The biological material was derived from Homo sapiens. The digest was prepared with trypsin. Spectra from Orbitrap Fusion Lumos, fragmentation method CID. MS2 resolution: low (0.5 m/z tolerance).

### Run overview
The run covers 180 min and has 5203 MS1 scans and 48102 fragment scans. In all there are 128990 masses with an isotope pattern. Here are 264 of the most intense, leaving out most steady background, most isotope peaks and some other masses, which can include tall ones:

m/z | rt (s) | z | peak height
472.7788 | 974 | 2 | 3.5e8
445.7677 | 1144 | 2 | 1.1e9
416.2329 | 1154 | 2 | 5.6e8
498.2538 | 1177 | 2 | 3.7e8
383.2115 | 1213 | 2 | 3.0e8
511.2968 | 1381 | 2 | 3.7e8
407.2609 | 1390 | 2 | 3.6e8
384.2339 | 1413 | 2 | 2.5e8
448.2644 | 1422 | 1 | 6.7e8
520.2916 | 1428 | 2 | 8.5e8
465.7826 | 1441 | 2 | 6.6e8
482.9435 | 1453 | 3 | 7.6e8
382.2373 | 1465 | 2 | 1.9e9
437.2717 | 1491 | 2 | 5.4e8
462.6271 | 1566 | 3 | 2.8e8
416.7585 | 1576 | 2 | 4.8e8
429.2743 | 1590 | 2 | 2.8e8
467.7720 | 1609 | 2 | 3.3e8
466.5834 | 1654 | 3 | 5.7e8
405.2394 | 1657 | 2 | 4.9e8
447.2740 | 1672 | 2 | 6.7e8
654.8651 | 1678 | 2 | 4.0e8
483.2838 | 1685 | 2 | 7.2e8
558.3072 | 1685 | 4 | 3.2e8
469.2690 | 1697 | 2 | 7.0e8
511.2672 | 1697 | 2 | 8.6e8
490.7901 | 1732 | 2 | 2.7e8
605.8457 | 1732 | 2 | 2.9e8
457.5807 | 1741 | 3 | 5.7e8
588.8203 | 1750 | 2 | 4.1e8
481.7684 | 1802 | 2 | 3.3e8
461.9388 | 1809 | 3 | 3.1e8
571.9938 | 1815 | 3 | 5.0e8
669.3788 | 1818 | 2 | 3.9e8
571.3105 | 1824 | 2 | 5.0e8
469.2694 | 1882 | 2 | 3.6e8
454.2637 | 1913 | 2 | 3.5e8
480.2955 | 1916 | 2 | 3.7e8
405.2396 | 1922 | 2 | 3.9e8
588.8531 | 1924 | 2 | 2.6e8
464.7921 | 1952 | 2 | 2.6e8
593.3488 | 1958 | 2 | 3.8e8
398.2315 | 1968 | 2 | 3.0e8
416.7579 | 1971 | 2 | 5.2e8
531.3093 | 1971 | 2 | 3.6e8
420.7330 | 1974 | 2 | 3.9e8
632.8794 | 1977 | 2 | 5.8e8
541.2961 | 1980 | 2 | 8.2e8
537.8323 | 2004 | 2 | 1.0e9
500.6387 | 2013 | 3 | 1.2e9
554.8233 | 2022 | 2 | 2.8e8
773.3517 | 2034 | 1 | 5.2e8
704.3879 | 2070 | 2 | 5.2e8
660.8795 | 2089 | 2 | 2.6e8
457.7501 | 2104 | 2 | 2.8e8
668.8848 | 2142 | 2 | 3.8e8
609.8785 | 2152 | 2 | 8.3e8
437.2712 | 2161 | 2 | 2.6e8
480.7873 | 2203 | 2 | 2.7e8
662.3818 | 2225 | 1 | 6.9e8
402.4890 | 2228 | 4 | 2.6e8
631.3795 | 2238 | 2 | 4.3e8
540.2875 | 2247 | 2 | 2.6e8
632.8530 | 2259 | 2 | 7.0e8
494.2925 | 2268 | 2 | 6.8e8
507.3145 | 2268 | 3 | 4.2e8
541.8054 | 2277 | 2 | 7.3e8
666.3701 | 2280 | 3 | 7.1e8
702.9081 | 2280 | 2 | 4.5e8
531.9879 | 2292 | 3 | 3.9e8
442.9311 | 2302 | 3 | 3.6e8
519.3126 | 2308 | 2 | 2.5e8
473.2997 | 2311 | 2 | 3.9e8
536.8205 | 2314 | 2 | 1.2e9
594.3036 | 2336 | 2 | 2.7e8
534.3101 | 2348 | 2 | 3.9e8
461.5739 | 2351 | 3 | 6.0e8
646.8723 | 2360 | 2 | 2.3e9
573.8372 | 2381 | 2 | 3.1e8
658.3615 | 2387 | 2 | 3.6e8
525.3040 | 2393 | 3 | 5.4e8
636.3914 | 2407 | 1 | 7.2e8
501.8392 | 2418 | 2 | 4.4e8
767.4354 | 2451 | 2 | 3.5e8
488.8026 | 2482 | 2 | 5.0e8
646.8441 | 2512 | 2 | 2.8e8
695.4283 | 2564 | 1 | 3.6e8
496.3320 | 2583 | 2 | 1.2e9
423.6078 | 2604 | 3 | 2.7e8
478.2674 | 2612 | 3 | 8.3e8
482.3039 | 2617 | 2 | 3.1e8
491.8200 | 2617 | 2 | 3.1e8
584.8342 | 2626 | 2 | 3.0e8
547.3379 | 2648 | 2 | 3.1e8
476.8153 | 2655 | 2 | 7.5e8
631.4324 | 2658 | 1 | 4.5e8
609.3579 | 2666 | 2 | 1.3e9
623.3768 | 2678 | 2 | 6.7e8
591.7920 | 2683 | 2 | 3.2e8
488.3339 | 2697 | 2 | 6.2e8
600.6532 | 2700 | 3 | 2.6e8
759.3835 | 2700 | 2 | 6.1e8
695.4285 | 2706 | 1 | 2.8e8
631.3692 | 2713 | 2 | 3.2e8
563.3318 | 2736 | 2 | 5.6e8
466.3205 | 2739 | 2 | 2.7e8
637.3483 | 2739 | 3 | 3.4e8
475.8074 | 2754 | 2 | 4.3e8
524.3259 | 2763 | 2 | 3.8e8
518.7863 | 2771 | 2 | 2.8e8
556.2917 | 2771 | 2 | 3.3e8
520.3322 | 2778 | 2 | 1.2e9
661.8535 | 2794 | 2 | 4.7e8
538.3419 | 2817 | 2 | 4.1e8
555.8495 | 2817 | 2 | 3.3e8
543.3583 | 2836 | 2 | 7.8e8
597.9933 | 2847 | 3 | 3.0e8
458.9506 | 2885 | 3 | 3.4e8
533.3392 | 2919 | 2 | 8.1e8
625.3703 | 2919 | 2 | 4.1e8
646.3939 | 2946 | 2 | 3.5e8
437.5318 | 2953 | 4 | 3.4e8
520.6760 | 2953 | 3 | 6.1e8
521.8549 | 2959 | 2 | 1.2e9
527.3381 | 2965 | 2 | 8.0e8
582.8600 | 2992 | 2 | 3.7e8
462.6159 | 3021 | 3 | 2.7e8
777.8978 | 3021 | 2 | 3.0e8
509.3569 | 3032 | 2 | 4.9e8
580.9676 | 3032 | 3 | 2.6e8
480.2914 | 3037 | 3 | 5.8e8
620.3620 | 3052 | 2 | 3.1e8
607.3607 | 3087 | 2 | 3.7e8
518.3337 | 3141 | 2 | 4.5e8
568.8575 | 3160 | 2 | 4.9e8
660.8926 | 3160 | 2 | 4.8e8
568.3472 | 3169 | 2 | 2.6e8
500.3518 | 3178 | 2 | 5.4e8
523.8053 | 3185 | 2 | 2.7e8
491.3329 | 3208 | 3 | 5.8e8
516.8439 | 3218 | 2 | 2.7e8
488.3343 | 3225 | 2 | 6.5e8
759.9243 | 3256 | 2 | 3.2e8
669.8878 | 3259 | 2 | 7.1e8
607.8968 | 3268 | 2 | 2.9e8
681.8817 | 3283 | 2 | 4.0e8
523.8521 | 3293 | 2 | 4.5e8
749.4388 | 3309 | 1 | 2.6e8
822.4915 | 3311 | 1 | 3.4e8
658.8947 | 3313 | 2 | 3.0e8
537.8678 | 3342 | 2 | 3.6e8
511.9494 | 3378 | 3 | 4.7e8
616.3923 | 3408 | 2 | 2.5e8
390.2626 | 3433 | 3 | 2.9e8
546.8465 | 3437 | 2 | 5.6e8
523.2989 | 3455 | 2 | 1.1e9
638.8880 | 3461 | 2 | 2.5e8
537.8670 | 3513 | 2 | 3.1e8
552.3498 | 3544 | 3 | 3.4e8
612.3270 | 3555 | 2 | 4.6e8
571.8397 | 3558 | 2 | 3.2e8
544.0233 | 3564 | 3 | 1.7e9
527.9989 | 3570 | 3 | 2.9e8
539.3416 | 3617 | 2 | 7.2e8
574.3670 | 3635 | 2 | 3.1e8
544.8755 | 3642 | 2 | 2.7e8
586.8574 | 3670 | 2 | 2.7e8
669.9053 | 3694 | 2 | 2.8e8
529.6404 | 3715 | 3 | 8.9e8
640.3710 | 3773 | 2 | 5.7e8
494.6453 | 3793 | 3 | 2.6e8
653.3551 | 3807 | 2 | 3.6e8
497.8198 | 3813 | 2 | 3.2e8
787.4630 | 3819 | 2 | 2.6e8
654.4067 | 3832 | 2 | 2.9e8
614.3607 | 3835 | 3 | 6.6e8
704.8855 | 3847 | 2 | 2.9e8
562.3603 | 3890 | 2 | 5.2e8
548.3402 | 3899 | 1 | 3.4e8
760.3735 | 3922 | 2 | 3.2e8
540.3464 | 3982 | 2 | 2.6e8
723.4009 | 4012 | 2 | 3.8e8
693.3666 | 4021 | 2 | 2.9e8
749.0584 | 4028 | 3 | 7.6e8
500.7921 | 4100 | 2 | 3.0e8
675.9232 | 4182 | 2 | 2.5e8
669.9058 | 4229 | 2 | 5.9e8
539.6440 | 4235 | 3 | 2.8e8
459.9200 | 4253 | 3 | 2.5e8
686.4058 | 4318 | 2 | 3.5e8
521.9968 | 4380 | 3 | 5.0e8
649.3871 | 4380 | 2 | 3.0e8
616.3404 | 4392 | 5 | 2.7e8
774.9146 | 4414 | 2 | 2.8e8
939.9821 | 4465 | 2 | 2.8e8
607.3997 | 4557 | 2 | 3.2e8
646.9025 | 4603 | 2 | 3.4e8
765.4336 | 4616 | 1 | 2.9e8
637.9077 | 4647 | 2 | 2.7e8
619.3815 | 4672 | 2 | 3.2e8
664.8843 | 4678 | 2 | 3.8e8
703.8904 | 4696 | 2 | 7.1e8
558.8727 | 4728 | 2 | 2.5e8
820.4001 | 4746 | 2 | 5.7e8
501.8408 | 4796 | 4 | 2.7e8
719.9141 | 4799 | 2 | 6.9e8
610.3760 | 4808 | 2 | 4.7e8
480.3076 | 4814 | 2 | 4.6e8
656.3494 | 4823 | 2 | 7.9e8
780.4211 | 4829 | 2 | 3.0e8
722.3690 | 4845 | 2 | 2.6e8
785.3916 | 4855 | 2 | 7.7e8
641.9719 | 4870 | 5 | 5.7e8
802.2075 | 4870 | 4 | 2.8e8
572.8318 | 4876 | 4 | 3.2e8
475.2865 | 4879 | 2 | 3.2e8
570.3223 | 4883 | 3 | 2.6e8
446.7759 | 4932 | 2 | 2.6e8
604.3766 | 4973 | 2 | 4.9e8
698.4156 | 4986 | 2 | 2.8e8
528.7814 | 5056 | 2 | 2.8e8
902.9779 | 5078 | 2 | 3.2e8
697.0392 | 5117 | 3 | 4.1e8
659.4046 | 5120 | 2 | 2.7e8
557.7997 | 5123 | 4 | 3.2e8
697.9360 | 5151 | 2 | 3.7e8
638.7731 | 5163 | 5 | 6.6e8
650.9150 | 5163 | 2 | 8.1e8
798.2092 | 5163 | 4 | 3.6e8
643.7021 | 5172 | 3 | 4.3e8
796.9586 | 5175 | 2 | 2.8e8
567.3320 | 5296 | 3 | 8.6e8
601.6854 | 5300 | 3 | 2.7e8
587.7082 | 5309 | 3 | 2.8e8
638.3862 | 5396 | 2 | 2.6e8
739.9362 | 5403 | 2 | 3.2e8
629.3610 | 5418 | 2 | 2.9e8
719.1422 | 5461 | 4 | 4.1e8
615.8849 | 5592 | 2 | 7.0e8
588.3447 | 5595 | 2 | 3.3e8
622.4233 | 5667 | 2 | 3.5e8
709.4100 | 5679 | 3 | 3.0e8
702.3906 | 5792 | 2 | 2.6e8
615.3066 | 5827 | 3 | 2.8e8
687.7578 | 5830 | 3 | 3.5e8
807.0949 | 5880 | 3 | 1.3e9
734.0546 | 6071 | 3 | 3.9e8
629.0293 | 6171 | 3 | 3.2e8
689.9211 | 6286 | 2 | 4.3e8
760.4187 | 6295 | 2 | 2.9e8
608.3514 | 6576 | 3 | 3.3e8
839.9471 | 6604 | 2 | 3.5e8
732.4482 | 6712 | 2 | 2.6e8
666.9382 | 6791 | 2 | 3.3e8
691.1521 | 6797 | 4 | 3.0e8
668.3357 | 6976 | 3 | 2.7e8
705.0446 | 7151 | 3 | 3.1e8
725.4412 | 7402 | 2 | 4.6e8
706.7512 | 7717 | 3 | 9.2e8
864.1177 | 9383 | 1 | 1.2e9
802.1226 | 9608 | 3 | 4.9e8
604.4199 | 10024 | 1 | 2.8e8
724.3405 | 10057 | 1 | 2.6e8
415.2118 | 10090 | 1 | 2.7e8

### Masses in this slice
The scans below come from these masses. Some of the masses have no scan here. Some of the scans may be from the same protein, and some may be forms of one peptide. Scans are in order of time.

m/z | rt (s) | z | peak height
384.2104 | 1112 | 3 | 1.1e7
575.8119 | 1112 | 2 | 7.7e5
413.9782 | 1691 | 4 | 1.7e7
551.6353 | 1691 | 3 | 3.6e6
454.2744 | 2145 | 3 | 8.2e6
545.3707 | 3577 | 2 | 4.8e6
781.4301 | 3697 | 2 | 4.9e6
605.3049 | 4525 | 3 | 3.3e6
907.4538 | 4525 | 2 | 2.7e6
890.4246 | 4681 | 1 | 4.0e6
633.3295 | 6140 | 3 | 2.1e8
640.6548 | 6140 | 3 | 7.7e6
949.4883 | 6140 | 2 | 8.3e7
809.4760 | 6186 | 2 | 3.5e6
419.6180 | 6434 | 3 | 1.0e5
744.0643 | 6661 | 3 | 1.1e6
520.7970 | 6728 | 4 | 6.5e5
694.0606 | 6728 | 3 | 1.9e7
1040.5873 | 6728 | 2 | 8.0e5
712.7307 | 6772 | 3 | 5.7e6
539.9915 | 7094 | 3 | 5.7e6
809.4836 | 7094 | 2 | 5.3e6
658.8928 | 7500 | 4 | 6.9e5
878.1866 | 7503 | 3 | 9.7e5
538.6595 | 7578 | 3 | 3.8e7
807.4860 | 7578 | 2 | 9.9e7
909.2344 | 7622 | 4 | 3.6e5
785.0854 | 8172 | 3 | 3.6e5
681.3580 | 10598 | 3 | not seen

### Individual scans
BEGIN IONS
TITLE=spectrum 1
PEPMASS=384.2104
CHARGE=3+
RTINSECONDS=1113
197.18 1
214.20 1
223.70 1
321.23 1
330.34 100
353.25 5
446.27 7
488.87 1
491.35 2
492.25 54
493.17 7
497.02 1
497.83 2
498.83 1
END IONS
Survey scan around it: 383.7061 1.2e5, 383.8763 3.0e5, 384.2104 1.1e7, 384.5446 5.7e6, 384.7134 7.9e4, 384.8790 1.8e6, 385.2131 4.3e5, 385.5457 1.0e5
Peak identities: 330.34 y6(2+) | 353.25 b4(2+) | 446.27 y4 | 492.25 b2 | 493.17 b2 isotope
Sequences that fit:
1. (+229.16)-FDGRPSSR: very likely, 90%

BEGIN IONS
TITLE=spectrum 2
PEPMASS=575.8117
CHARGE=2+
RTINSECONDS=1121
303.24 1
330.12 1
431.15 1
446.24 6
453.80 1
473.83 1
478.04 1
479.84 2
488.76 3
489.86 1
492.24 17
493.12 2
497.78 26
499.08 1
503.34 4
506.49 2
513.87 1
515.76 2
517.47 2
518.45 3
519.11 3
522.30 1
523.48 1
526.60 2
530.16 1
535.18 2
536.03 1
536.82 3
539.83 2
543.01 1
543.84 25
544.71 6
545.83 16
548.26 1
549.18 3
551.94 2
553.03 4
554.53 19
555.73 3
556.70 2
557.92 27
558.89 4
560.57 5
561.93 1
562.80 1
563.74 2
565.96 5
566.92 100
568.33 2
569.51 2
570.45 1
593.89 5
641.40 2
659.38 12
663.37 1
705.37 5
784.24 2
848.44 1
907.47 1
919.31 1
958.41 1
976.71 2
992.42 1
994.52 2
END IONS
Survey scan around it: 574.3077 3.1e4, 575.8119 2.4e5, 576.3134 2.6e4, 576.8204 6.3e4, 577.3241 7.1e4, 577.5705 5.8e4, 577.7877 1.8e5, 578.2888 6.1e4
Peak identities: 446.24 y4 | 492.24 b2 | 493.12 b2 isotope | 549.18 b3 | 566.92 prec-H2O(2+) | 659.38 y6 | 705.37 b4
Sequences that fit:
1. (+229.16)-FDGRPSSR: likely, 80%

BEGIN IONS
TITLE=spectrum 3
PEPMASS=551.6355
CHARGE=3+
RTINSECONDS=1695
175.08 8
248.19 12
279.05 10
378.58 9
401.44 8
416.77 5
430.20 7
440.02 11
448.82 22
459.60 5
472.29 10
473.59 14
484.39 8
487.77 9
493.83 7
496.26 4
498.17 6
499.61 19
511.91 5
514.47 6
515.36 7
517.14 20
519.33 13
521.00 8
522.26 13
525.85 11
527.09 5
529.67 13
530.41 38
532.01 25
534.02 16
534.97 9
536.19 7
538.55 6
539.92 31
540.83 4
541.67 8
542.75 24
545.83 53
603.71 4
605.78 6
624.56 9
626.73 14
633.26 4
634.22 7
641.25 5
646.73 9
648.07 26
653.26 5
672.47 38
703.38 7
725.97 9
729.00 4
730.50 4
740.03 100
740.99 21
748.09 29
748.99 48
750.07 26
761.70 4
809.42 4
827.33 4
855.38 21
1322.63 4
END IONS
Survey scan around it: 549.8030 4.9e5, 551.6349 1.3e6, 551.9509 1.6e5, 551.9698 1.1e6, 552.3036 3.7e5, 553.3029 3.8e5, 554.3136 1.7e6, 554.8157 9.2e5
Peak identities: 175.08 y1 | 440.02 b6-H2O(2+) | 448.82 b6(2+) | 472.29 b2 | 484.39 b7(2+) | 525.85 y9-H2O(2+) | 539.92 b8-H2O(2+) | 545.83 prec-H2O(3+) | 626.73 b9(2+) | 648.07 y11(2+) | 672.47 b4 | 740.03 b11(2+) | 809.42 b5
Sequences that fit:
1. (+229.16)-ELLSHSAERPER: near certain, 99%

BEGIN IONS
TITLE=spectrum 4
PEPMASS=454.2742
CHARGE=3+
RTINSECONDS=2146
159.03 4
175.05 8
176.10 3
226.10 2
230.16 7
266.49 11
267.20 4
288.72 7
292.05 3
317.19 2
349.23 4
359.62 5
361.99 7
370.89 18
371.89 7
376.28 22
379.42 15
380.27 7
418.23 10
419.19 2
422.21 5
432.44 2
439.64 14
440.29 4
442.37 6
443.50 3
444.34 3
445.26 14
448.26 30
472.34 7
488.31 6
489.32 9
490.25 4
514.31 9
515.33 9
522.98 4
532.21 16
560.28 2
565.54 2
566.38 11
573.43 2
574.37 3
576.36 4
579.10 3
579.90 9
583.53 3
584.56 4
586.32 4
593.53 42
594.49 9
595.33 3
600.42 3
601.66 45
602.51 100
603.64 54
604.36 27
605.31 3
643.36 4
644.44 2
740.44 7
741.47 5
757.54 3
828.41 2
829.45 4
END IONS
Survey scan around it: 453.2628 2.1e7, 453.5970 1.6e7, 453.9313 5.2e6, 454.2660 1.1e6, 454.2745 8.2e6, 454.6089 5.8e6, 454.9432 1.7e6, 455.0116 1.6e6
Peak identities: 159.03 imm(W) | 175.05 y1 | 317.19 b1 | 379.42 y4(2+) | 418.23 b2 | 419.19 b2 isotope | 448.26 prec-H2O(3+) | 472.34 y5(2+) | 515.33 y2-NH3 | 532.21 y2 | 576.36 a3 | 586.32 b3-H2O | 593.53 b6(2+) | 604.36 b3 | 605.31 b3 isotope | 757.54 y4 | 829.45 b5
Sequences that fit:
1. (+229.16)-STWPQK(+229.16)R: near certain, 98%

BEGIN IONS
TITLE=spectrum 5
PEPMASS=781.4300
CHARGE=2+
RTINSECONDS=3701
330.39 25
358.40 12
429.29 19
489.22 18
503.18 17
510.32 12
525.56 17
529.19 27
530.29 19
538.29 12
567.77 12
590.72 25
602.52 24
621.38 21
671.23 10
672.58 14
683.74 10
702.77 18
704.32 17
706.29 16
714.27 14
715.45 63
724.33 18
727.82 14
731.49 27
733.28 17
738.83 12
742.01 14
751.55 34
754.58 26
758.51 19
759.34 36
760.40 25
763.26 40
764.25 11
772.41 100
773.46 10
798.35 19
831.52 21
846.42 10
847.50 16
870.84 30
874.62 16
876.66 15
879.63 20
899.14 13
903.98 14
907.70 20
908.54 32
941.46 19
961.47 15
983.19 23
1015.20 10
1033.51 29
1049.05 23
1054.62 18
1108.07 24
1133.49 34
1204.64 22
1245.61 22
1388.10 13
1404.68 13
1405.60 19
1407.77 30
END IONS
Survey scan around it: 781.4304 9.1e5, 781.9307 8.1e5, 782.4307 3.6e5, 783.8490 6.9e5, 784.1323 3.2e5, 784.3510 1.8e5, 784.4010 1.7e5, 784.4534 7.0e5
Peak identities: 330.39 a1 | 358.40 b1 | 429.29 b2 | 621.38 y5 | 715.45 b5 | 772.41 prec-H2O(2+) | 847.50 y7 | 941.46 b7 | 961.47 y8 | 1054.62 b8 | 1133.49 y10 | 1204.64 y11
Sequences that fit:
1. (+229.16)-QATANPEILGYR: near certain, 99%

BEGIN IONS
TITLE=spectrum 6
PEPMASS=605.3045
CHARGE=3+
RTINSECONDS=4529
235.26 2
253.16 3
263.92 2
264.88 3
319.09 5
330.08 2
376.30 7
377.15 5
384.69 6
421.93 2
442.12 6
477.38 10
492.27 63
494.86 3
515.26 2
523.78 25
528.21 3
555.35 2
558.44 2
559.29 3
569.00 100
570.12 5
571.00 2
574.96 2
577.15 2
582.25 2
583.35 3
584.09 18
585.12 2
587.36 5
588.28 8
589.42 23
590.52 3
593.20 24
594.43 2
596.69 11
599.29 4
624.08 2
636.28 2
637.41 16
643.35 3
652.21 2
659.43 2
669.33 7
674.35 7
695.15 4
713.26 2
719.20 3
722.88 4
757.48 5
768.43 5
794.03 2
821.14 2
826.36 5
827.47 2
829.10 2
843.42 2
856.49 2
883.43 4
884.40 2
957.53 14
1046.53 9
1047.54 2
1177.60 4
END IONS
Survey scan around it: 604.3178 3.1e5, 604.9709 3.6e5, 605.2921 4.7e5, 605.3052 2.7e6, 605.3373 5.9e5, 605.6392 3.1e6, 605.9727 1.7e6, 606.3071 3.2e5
Peak identities: 376.30 y1 | 384.69 y4(2+) | 477.38 y2 | 494.86 y6(2+) | 523.78 b7(2+) | 589.42 b8(2+) | 637.41 y3 | 669.33 b9(2+) | 768.43 y4 | 826.36 b5 | 827.47 b5 isotope | 883.43 b6 | 884.40 b6 isotope | 1046.53 b7 | 1047.54 b7 isotope | 1177.60 b8
Sequences that fit:
1. (+229.16)-GTFYQGYMC(+57.02)TK(+229.16): very likely, 90%

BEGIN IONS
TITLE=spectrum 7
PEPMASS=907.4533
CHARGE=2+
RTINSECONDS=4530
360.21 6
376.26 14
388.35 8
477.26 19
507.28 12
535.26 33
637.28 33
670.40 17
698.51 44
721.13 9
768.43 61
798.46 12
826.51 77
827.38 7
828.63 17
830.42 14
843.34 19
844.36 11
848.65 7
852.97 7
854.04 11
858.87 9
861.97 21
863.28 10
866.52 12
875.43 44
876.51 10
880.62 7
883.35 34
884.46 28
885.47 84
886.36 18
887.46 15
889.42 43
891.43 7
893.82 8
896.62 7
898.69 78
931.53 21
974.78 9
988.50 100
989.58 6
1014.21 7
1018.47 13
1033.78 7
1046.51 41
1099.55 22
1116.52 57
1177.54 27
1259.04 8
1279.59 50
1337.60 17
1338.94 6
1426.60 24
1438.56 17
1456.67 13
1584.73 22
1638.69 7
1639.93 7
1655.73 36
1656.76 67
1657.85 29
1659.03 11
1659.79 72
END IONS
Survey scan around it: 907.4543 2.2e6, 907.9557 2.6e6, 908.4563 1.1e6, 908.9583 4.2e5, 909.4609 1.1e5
Same neutral mass as scan 6, at another charge and at about the same time. Recurring here: scan 6's b5, b6, b7, b8, y1, y2, y3 and y4.
Peak identities: 360.21 a2 | 376.26 y1 | 388.35 b2 | 477.26 y2 | 507.28 a3 | 535.26 b3 | 637.28 y3 | 670.40 a4 | 698.51 b4 | 768.43 y4 | 798.46 a5 | 826.51 b5 | 827.38 b5 isotope | 866.52 b6-NH3 | 883.35 b6 | 898.69 prec-H2O(2+) | 931.53 y5 | 988.50 y6 | 989.58 y6 isotope | 1018.47 a7 | 1046.51 b7 | 1099.55 y7-NH3 | 1116.52 y7 | 1177.54 b8 | 1279.59 y8 | 1337.60 b9 | 1426.60 y9 | 1438.56 b10
Sequences that fit:
1. (+229.16)-GTFYQGYMC(+57.02)TK(+229.16): near certain, 99%

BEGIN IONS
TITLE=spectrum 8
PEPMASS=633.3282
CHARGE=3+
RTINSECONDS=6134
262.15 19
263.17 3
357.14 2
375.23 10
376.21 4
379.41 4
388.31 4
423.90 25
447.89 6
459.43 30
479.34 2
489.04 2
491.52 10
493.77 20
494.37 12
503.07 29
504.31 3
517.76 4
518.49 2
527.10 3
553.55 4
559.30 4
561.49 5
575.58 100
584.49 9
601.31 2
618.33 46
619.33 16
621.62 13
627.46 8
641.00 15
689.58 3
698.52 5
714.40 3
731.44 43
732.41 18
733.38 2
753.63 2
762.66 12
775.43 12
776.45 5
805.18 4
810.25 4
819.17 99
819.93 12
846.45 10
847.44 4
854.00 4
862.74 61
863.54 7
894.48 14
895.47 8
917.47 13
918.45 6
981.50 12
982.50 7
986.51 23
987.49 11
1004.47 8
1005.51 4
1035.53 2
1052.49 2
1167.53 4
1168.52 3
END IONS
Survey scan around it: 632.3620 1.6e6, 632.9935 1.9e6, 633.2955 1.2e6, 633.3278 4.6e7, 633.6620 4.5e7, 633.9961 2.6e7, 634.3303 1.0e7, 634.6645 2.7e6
Peak identities: 262.15 y2 | 375.23 y3 | 376.21 y3 isotope | 423.90 b6(2+) | 447.89 y7(2+) | 459.43 b7(2+) | 491.52 y8(2+) | 493.77 b8-H2O(2+) | 503.07 b8(2+) | 559.30 b3 | 575.58 b9-H2O(2+) | 584.49 b9(2+) | 601.31 y5-NH3 | 618.33 y5 | 619.33 y5 isotope | 641.00 b10(2+) | 698.52 b11(2+) | 714.40 y6-NH3 | 731.44 y6 | 732.41 y6 isotope | 762.66 b12(2+) | 775.43 b5 | 776.45 b5 isotope | 819.17 b13(2+) | 846.45 b6 | 847.44 b6 isotope | 862.74 b14(2+) | 894.48 y7 | 895.47 y7 isotope | 917.47 b7 | 918.45 b7 isotope | 981.50 y8 | 982.50 y8 isotope | 986.51 b8-H2O | 987.49 b8-H2O isotope | 1004.47 b8 | 1005.51 b8 isotope | 1035.53 y9-NH3 | 1052.49 y9 | 1167.53 b9 | 1168.52 b9 isotope
Sequences that fit:
1. (+229.16)-TVESEAASYLDQISR: near certain, 99%

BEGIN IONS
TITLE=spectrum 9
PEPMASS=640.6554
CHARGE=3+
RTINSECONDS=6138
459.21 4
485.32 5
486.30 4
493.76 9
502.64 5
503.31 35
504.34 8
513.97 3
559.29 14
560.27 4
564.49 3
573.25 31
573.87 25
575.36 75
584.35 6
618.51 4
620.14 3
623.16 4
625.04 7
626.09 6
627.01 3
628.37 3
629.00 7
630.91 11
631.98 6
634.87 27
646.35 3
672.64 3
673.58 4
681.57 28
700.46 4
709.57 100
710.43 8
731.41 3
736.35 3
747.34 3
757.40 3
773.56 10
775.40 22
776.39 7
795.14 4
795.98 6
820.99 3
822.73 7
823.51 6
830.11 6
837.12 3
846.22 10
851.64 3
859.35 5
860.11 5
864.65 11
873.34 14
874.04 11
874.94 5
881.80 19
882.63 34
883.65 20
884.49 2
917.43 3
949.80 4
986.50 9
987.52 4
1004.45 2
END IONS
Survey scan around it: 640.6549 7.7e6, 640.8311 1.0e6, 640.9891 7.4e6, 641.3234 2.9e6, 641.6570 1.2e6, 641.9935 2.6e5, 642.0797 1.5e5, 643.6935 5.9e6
Peak identities: -
Sequences that fit: no peptide assigned

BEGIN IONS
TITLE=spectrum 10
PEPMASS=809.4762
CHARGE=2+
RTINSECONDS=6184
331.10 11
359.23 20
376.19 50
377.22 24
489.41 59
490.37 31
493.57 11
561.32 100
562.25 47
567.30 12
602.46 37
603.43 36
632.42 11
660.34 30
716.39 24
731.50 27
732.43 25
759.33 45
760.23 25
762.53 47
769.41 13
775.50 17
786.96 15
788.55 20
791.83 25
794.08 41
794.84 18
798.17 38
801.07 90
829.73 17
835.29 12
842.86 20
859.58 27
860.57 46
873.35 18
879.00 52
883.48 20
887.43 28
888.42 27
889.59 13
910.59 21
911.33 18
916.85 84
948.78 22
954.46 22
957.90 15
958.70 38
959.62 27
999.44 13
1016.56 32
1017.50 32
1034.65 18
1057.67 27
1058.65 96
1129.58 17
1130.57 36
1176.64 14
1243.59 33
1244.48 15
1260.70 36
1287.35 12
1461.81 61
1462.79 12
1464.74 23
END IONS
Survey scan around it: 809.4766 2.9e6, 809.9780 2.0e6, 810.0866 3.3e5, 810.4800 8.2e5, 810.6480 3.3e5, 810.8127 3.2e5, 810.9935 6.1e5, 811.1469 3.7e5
Peak identities: 359.23 b1 | 376.19 y1 | 489.41 y2 | 561.32 b3 | 562.25 b3 isotope | 602.46 y3 | 632.42 a4 | 660.34 b4 | 731.50 y4 | 759.33 b5 | 760.23 b5 isotope | 859.58 y5 | 887.43 b6 | 958.70 y6 | 959.62 y6 isotope | 999.44 b7-NH3 | 1016.56 b7 | 1057.67 y7 | 1129.58 b8
Sequences that fit:
1. (+229.16)-ESDVVQELLK(+229.16): near certain, 99%

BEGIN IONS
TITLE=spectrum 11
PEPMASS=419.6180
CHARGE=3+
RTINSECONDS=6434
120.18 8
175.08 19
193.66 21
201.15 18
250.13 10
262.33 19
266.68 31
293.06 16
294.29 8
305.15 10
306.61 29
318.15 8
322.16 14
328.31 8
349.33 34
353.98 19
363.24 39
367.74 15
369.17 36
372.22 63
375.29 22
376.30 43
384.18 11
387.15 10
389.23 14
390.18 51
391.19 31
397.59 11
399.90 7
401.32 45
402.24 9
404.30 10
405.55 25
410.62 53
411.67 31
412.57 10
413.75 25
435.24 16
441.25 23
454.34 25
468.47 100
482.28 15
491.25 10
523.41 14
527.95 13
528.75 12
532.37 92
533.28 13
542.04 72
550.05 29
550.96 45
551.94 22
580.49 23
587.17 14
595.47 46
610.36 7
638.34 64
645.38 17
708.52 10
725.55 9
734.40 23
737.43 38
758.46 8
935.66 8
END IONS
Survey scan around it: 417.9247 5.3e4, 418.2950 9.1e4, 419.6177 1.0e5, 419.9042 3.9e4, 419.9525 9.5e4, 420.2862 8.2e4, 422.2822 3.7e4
Peak identities: 120.18 imm(F) | 175.08 y1 | 193.66 b1(2+) | 250.13 b2(2+) | 266.68 y4(2+) | 305.15 y2-NH3 | 322.16 y2 | 363.24 b4(2+) | 413.75 prec-H2O(3+) | 435.24 y3 | 468.47 b6(2+) | 482.28 b2-NH3 | 532.37 y4 | 533.28 y4 isotope | 542.04 b7(2+) | 645.38 y5 | 725.55 b4 | 758.46 y6 | 935.66 b6
Sequences that fit:
1. (+229.16)-RLLLPLFR: near certain, 99%

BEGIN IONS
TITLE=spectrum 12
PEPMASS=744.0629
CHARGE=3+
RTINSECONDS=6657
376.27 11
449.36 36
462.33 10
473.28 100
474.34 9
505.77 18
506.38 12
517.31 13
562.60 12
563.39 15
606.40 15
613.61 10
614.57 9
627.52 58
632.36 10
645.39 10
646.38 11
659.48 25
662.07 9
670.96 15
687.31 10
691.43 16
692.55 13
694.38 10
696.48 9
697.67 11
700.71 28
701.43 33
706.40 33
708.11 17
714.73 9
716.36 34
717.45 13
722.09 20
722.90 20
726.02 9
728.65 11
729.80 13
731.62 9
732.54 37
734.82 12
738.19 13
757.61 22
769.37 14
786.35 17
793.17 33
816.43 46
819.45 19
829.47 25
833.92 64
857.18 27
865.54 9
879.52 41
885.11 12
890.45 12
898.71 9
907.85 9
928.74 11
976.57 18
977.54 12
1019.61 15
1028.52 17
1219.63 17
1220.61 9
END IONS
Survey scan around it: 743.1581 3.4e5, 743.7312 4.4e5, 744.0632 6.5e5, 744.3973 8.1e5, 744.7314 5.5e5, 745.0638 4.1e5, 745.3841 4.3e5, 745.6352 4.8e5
Peak identities: 449.36 b6(2+) | 505.77 b7(2+) | 517.31 y4 | 563.39 b8(2+) | 632.36 b4 | 645.39 y5 | 701.43 b10(2+) | 716.36 y6 | 717.45 y6 isotope | 731.62 y12(2+) | 738.19 prec-H2O(3+) | 769.37 b5 | 793.17 b12(2+) | 829.47 y7 | 879.52 b6-H2O | 907.85 b14(2+) | 976.57 y8 | 977.54 y8 isotope | 1028.52 b16(2+)
Sequences that fit:
1. (+229.16)-DLSSHQLN(+0.98)EFLAQTLQR: likely, 65%
2. (+229.16)-DLSSHQ(+0.98)LNEFLAQTLQR: long shot, 20%
3. (+229.16)-DLSSHQLNEFLAQTLQR via the M+1 peak: long shot, 10%

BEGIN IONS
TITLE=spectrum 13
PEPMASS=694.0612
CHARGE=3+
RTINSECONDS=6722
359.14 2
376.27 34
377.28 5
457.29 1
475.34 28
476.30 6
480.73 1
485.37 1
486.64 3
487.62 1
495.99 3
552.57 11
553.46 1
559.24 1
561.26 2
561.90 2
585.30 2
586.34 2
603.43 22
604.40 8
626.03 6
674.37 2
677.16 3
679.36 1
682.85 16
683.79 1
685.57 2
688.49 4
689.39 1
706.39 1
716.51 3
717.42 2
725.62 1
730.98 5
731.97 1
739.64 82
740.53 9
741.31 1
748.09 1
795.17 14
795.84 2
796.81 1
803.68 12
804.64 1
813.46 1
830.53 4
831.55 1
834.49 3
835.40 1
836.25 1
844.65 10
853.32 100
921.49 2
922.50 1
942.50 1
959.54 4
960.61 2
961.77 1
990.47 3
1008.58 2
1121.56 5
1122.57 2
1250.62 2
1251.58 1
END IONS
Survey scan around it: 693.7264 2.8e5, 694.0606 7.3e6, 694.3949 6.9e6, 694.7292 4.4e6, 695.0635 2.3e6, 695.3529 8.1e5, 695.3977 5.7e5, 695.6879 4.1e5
Peak identities: 376.27 y1 | 377.28 y1 isotope | 475.34 y2 | 476.30 y2 isotope | 495.99 b7-H2O(2+) | 552.57 b8-H2O(2+) | 561.26 b8(2+) | 603.43 y3 | 604.40 y3 isotope | 626.03 b9(2+) | 682.85 b10(2+) | 716.51 y4 | 717.42 y4 isotope | 739.64 b11(2+) | 803.68 b12(2+) | 830.53 y5 | 831.55 y5 isotope | 834.49 b5 | 835.40 b5 isotope | 853.32 b13(2+) | 959.54 y6 | 960.61 y6 isotope | 990.47 b7-H2O | 1008.58 b7 | 1121.56 b8 | 1122.57 b8 isotope | 1250.62 b9 | 1251.58 b9 isotope
Sequences that fit:
1. (+229.16)-ISEFQSSIENLQVK(+229.16): near certain, 99%

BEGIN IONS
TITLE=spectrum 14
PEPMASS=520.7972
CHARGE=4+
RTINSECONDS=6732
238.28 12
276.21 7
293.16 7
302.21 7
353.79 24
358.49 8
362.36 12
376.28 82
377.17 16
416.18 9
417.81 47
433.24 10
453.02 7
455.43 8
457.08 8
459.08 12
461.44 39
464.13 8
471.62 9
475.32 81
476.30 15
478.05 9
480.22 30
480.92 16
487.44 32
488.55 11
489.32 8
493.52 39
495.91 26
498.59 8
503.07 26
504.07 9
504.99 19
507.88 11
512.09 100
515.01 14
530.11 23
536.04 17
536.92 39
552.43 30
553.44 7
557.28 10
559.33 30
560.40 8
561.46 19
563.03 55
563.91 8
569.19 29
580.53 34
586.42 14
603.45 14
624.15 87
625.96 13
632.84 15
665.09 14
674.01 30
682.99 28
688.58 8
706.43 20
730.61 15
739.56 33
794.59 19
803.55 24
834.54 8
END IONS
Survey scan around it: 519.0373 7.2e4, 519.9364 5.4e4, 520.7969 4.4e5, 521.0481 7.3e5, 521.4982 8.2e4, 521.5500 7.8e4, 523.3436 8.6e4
Same neutral mass as scan 13, in a different charge state and at about the same time. Shared peaks include that scan's b8(2+), b9(2+), b10(2+), b11(2+), b12(2+), y1, y2 and y3.
Peak identities: 238.28 y2(2+) | 302.21 y3(2+) | 376.28 y1 | 377.17 y1 isotope | 475.32 y2 | 476.30 y2 isotope | 504.99 b7(2+) | 536.92 y7(2+) | 552.43 b8-H2O(2+) | 559.33 b3 | 560.40 b3 isotope | 561.46 b8(2+) | 580.53 y8(2+) | 586.42 y3-NH3 | 603.45 y3 | 624.15 y9(2+) | 625.96 b9(2+) | 674.01 b10-H2O(2+) | 682.99 b10(2+) | 706.43 b4 | 739.56 b11(2+) | 794.59 b12-H2O(2+) | 803.55 b12(2+) | 834.54 b5
Sequences that fit:
1. (+229.16)-ISEFQSSIENLQVK(+229.16): near certain, 99%

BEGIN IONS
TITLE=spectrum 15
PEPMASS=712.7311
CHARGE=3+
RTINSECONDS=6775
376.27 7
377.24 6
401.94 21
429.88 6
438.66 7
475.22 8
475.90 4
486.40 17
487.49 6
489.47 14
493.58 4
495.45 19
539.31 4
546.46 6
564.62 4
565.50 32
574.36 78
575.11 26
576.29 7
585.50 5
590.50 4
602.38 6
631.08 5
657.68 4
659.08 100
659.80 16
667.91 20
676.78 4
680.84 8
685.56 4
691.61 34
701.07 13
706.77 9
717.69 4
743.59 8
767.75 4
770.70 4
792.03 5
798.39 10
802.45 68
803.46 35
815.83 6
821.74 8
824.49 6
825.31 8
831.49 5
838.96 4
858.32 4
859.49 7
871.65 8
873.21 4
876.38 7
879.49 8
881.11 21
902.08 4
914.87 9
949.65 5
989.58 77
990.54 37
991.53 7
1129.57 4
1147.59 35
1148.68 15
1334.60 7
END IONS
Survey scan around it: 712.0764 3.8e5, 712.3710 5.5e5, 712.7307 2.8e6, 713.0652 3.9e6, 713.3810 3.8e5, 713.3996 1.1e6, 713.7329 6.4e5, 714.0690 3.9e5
Peak identities: 376.27 y1 | 401.94 y5(2+) | 486.40 b7-H2O(2+) | 489.47 y2 | 495.45 b7(2+) | 565.50 y8-H2O(2+) | 574.36 y8(2+) | 631.08 y9(2+) | 659.08 b10-H2O(2+) | 667.91 b10(2+) | 706.77 prec-H2O(3+) | 802.45 y5 | 803.46 y5 isotope | 824.49 b13(2+) | 859.49 b6-NH3 | 876.38 b6 | 881.11 b14(2+) or y14-H2O(2+) | 949.65 y6 | 989.58 b7 | 990.54 b7 isotope | 1147.59 y8 | 1148.68 y8 isotope | 1334.60 b10
Sequences that fit:
1. (+229.16)-QSMVNSLPTFPTDIK(+229.16): near certain, 99%

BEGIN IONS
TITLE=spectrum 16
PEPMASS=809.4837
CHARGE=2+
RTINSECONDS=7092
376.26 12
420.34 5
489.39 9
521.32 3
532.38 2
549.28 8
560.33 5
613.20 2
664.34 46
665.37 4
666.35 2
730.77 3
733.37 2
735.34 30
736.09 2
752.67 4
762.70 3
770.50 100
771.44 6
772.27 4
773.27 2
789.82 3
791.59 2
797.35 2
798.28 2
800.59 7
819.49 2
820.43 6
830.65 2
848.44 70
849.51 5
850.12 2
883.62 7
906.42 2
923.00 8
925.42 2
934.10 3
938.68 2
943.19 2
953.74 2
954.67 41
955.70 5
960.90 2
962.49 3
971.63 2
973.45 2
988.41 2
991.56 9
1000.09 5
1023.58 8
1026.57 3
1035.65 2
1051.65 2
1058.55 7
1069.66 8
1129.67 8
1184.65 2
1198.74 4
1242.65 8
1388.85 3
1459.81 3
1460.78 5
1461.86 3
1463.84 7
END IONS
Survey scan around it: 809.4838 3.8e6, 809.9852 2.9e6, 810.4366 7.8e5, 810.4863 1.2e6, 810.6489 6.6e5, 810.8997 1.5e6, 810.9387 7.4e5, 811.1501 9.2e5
Peak identities: 376.26 y1 | 420.34 b1 | 489.39 y2 | 521.32 a2 | 549.28 b2 | 560.33 y3 | 664.34 b3 | 665.37 b3 isotope | 735.34 b4 | 770.50 y5 | 771.44 y5 isotope | 800.59 prec-H2O(2+) | 820.43 a5 | 848.44 b5 | 849.51 b5 isotope | 883.62 y6 | 954.67 y7 | 955.70 y7 isotope | 1051.65 y8-H2O | 1058.55 b7 | 1069.66 y8 | 1129.67 b8 | 1198.74 y9 | 1242.65 b9
Sequences that fit:
1. (+229.16)-W(+3.99)EDAIPLALK(+229.16): very likely, 90%

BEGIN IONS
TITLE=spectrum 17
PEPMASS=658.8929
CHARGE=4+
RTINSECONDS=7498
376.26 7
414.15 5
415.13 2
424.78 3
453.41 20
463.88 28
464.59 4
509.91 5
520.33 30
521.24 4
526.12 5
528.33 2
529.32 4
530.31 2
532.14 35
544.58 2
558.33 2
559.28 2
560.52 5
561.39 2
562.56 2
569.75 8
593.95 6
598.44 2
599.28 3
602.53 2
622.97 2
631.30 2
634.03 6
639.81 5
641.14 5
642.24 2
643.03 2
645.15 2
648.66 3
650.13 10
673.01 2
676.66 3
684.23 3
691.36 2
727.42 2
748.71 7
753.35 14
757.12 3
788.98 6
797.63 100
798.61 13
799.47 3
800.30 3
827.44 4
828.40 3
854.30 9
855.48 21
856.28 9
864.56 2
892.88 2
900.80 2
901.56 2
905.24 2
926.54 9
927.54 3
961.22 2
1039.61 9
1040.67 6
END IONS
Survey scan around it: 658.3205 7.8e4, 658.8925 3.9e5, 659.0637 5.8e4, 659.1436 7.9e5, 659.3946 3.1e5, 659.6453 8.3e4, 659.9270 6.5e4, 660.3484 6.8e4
Peak identities: 376.26 y1 | 453.41 y4(2+) or b3-H2O | 463.88 b7(2+) | 520.33 b8(2+) | 532.14 y10(3+) | 569.75 y11(3+) | 599.28 b4 | 797.63 y10(2+) | 827.44 b6 | 854.30 y11(2+) | 855.48 b14-H2O(2+) | 926.54 b7 | 927.54 b7 isotope | 961.22 y13(2+) | 1039.61 b8 | 1040.67 b8 isotope
Sequences that fit:
1. (+229.16)-VAAQLDVLPETFTLGDK(+229.16)K(+229.16): near certain, 99%

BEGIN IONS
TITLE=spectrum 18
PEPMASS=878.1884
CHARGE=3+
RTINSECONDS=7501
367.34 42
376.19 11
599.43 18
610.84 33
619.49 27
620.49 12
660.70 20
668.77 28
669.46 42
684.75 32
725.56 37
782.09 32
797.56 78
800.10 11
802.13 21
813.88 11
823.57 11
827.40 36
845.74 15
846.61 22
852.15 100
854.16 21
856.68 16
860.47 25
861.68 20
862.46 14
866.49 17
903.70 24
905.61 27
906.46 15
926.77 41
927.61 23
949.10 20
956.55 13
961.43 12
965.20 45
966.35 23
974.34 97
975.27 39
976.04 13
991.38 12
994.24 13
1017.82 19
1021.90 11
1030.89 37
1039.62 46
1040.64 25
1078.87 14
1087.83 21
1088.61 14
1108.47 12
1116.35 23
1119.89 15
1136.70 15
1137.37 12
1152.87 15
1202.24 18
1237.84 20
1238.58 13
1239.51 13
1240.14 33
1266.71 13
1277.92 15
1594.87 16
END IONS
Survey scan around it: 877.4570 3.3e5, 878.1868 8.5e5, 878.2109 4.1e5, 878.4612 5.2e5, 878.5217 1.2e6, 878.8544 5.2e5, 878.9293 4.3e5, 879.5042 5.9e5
The same neutral mass as scan 17, in a different charge state and at about the same time. Shared peaks include scan 17's b4, b6, b7, b8, y1, y10(2+), y11(2+) and y13(2+).
Peak identities: 367.34 y2(2+) | 376.19 y1 | 599.43 b4 | 684.75 y8(2+) | 797.56 y10(2+) | 827.40 b6 | 854.16 y11(2+) | 903.70 y12(2+) | 905.61 y4 | 906.46 y4 isotope | 926.77 b7 | 927.61 b7 isotope | 961.43 y13(2+) | 1017.82 y14(2+) | 1039.62 b8 | 1040.64 b8 isotope | 1119.89 y6 | 1136.70 b9 | 1152.87 y17(2+) | 1266.71 y7
Sequences that fit:
1. (+229.16)-VAAQLDVLPETFTLGDK(+229.16)K(+229.16): near certain, 99%

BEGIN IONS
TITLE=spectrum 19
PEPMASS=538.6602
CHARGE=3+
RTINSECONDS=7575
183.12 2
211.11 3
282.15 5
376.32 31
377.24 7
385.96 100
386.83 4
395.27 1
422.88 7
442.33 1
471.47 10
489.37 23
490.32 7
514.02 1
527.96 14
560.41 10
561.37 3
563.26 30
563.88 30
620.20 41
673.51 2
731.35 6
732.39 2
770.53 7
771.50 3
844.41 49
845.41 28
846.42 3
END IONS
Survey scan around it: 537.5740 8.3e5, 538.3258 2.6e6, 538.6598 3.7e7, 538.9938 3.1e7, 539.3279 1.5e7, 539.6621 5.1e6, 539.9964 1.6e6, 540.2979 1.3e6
Relative to scan 16, the neutral mass is about 3.99 Da lighter. The peaks in common include scan 16's y1, y2, y3 and y5. Shifted by that mass: scan 16's b4 to 731.35, b5 to 844.41.
Peak identities: 376.32 y1 | 377.24 y1 isotope | 385.96 y5(2+) | 422.88 b5(2+) | 471.47 b6(2+) | 489.37 y2 | 490.32 y2 isotope | 527.96 b7(2+) | 560.41 y3 | 561.37 y3 isotope | 563.26 b8(2+) | 620.20 b9(2+) | 673.51 y4 | 731.35 b4 | 732.39 b4 isotope | 770.53 y5 | 771.50 y5 isotope | 844.41 b5 | 845.41 b5 isotope
Sequences that fit:
1. (+229.16)-WEDAIPLALK(+229.16): near certain, 99%

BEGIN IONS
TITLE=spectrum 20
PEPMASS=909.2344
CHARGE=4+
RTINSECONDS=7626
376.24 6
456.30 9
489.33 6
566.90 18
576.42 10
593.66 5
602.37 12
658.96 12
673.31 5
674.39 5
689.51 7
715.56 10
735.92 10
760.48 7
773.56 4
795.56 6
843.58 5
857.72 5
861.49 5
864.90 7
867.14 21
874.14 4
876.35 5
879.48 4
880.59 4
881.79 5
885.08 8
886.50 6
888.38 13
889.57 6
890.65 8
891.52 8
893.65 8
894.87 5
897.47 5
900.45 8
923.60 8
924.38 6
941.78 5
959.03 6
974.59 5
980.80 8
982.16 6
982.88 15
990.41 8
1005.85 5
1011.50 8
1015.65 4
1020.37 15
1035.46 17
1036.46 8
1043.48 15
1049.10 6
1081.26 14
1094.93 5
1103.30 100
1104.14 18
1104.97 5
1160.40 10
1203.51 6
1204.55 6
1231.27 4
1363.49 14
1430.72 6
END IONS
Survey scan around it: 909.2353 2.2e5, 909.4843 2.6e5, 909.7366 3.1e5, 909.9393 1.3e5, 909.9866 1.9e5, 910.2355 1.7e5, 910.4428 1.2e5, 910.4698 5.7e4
Peak identities: 376.24 y1 | 489.33 y2 | 566.90 b8(2+) | 576.42 y3 | 602.37 b9(2+) | 658.96 b10(2+) | 673.31 b4 | 689.51 y4 | 715.56 b11(2+) | 735.92 y17(3+) | 867.14 b21(3+) or y21(3+) | 923.60 y6 | 941.78 y14(2+) | 982.88 b24(3+) | 990.41 y15(2+) | 1020.37 b25(3+) | 1035.46 b7 | 1103.30 y17(2+) | 1203.51 b9 | 1204.55 b9 isotope | 1231.27 b20(2+)
Sequences that fit:
1. (+229.16)-DTNISC(+57.02)DPALLPEPNHVMLNHLYALSIK(+229.16): near certain, 99%

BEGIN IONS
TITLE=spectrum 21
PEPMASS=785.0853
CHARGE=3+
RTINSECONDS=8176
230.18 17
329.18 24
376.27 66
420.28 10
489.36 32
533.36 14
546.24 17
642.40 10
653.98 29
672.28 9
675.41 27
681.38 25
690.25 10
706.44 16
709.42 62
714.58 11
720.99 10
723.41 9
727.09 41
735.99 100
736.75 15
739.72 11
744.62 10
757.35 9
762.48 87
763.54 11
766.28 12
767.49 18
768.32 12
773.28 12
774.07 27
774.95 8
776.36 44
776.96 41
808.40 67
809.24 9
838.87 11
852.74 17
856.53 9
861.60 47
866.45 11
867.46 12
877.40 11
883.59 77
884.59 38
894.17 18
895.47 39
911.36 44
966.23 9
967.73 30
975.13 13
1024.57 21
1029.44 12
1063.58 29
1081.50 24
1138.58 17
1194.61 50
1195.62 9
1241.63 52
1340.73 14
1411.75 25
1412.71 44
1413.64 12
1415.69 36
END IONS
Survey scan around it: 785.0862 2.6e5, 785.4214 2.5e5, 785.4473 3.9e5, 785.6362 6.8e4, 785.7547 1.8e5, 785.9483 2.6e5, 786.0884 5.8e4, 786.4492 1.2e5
Peak identities: 420.28 y3 | 533.36 y4 | 642.40 b4 | 653.98 b10-H2O(2+) | 735.99 y12(2+) | 744.62 b11(2+) | 852.74 b13-H2O(2+) | 856.53 y14(2+) | 861.60 b13(2+) | 866.45 y7 | 883.59 b6 | 884.59 b6 isotope | 911.36 b14(2+) | 967.73 b15(2+) | 1029.44 y8
Sequences that fit:
1. (+229.16)-LIADLQPNTEYSFVLMNR: very likely, 90%

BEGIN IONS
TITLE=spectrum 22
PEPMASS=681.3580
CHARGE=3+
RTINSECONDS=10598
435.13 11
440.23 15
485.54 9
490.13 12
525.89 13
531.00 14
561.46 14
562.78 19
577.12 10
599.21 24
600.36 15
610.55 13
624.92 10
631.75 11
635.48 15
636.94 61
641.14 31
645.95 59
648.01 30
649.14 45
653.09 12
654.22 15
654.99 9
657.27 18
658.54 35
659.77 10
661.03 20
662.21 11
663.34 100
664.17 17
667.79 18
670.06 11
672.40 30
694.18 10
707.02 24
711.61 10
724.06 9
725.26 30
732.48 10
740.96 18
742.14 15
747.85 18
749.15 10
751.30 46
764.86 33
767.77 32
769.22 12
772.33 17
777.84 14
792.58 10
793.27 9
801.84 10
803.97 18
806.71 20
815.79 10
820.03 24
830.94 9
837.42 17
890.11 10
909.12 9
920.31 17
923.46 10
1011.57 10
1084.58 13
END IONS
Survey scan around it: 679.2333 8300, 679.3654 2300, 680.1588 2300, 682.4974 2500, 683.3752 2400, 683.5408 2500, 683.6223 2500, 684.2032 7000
Peak identities: -
Sequences that fit: no peptide assigned

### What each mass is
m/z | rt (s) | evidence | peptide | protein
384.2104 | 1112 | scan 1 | (+229.16)-FDGRPSSR | KIRREL1
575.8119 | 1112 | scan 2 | (+229.16)-FDGRPSSR (uncertain) | KIRREL1, if the peptide is right
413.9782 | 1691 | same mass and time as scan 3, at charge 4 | (+229.16)-ELLSHSAERPER | VAV2
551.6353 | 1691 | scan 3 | (+229.16)-ELLSHSAERPER | VAV2
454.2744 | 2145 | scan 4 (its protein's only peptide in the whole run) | (+229.16)-STWPQK(+229.16)R | RRP7A (rests on one peptide)
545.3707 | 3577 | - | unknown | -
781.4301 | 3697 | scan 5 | (+229.16)-QATANPEILGYR | KIRREL1
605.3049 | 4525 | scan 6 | (+229.16)-GTFYQGYMC(+57.02)TK(+229.16) | VAV2
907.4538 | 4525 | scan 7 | (+229.16)-GTFYQGYMC(+57.02)TK(+229.16) | VAV2
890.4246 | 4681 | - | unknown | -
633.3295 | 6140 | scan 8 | (+229.16)-TVESEAASYLDQISR | PSME3
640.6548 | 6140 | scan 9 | unknown | -
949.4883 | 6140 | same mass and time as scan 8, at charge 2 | (+229.16)-TVESEAASYLDQISR | PSME3
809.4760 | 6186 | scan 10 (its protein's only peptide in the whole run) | (+229.16)-ESDVVQELLK(+229.16) | USP36 (rests on one peptide)
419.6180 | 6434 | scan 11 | (+229.16)-RLLLPLFR | NTMT1
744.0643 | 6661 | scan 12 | (+229.16)-DLSSHQLN(+0.98)EFLAQTLQR (modification uncertain) | LTA4H
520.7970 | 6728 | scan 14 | (+229.16)-ISEFQSSIENLQVK(+229.16) | VAV2
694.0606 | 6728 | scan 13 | (+229.16)-ISEFQSSIENLQVK(+229.16) | VAV2
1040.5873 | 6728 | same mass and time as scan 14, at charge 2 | (+229.16)-ISEFQSSIENLQVK(+229.16) | VAV2
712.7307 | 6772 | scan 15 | (+229.16)-QSMVNSLPTFPTDIK(+229.16) | CREBBP
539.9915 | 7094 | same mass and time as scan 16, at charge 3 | (+229.16)-W(+3.99)EDAIPLALK(+229.16) | LTA4H
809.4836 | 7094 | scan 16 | (+229.16)-W(+3.99)EDAIPLALK(+229.16) | LTA4H
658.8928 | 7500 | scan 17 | (+229.16)-VAAQLDVLPETFTLGDK(+229.16)K(+229.16) | PTPRF
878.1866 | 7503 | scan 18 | (+229.16)-VAAQLDVLPETFTLGDK(+229.16)K(+229.16) | PTPRF
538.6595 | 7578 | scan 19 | (+229.16)-WEDAIPLALK(+229.16) | LTA4H
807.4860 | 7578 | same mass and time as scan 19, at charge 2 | (+229.16)-WEDAIPLALK(+229.16) | LTA4H
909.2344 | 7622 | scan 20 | (+229.16)-DTNISC(+57.02)DPALLPEPNHVMLNHLYALSIK(+229.16) | PRKAB2
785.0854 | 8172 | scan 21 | (+229.16)-LIADLQPNTEYSFVLMNR | PTPRF
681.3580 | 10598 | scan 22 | unknown | -

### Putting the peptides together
- Scans 1 and 5: 2 peptides of Kin of IRRE-like protein 1 (KIRREL1, Q96J84). These scans cover residues 245-256 and 633-640 of its 757 residues. Scan 2 may belong here too.
- Scans 3, 6, 7, 13 and 14: 3 peptides of Guanine nucleotide exchange factor VAV2 (VAV2, P52735). These scans cover residues 345-356, 386-399 and 546-556 of its 878 residues.
- Scans 12, 16 and 19: 2 peptides of Leukotriene A-4 hydrolase (LTA4H, P09960). These scans cover residues 494-510 and 548-557 of its 611 residues.
- Scans 17, 18 and 21: 2 peptides of Receptor-type tyrosine-protein phosphatase F (PTPRF, P10586). These scans cover residues 1063-1080 and 1187-1204 of its 1907 residues.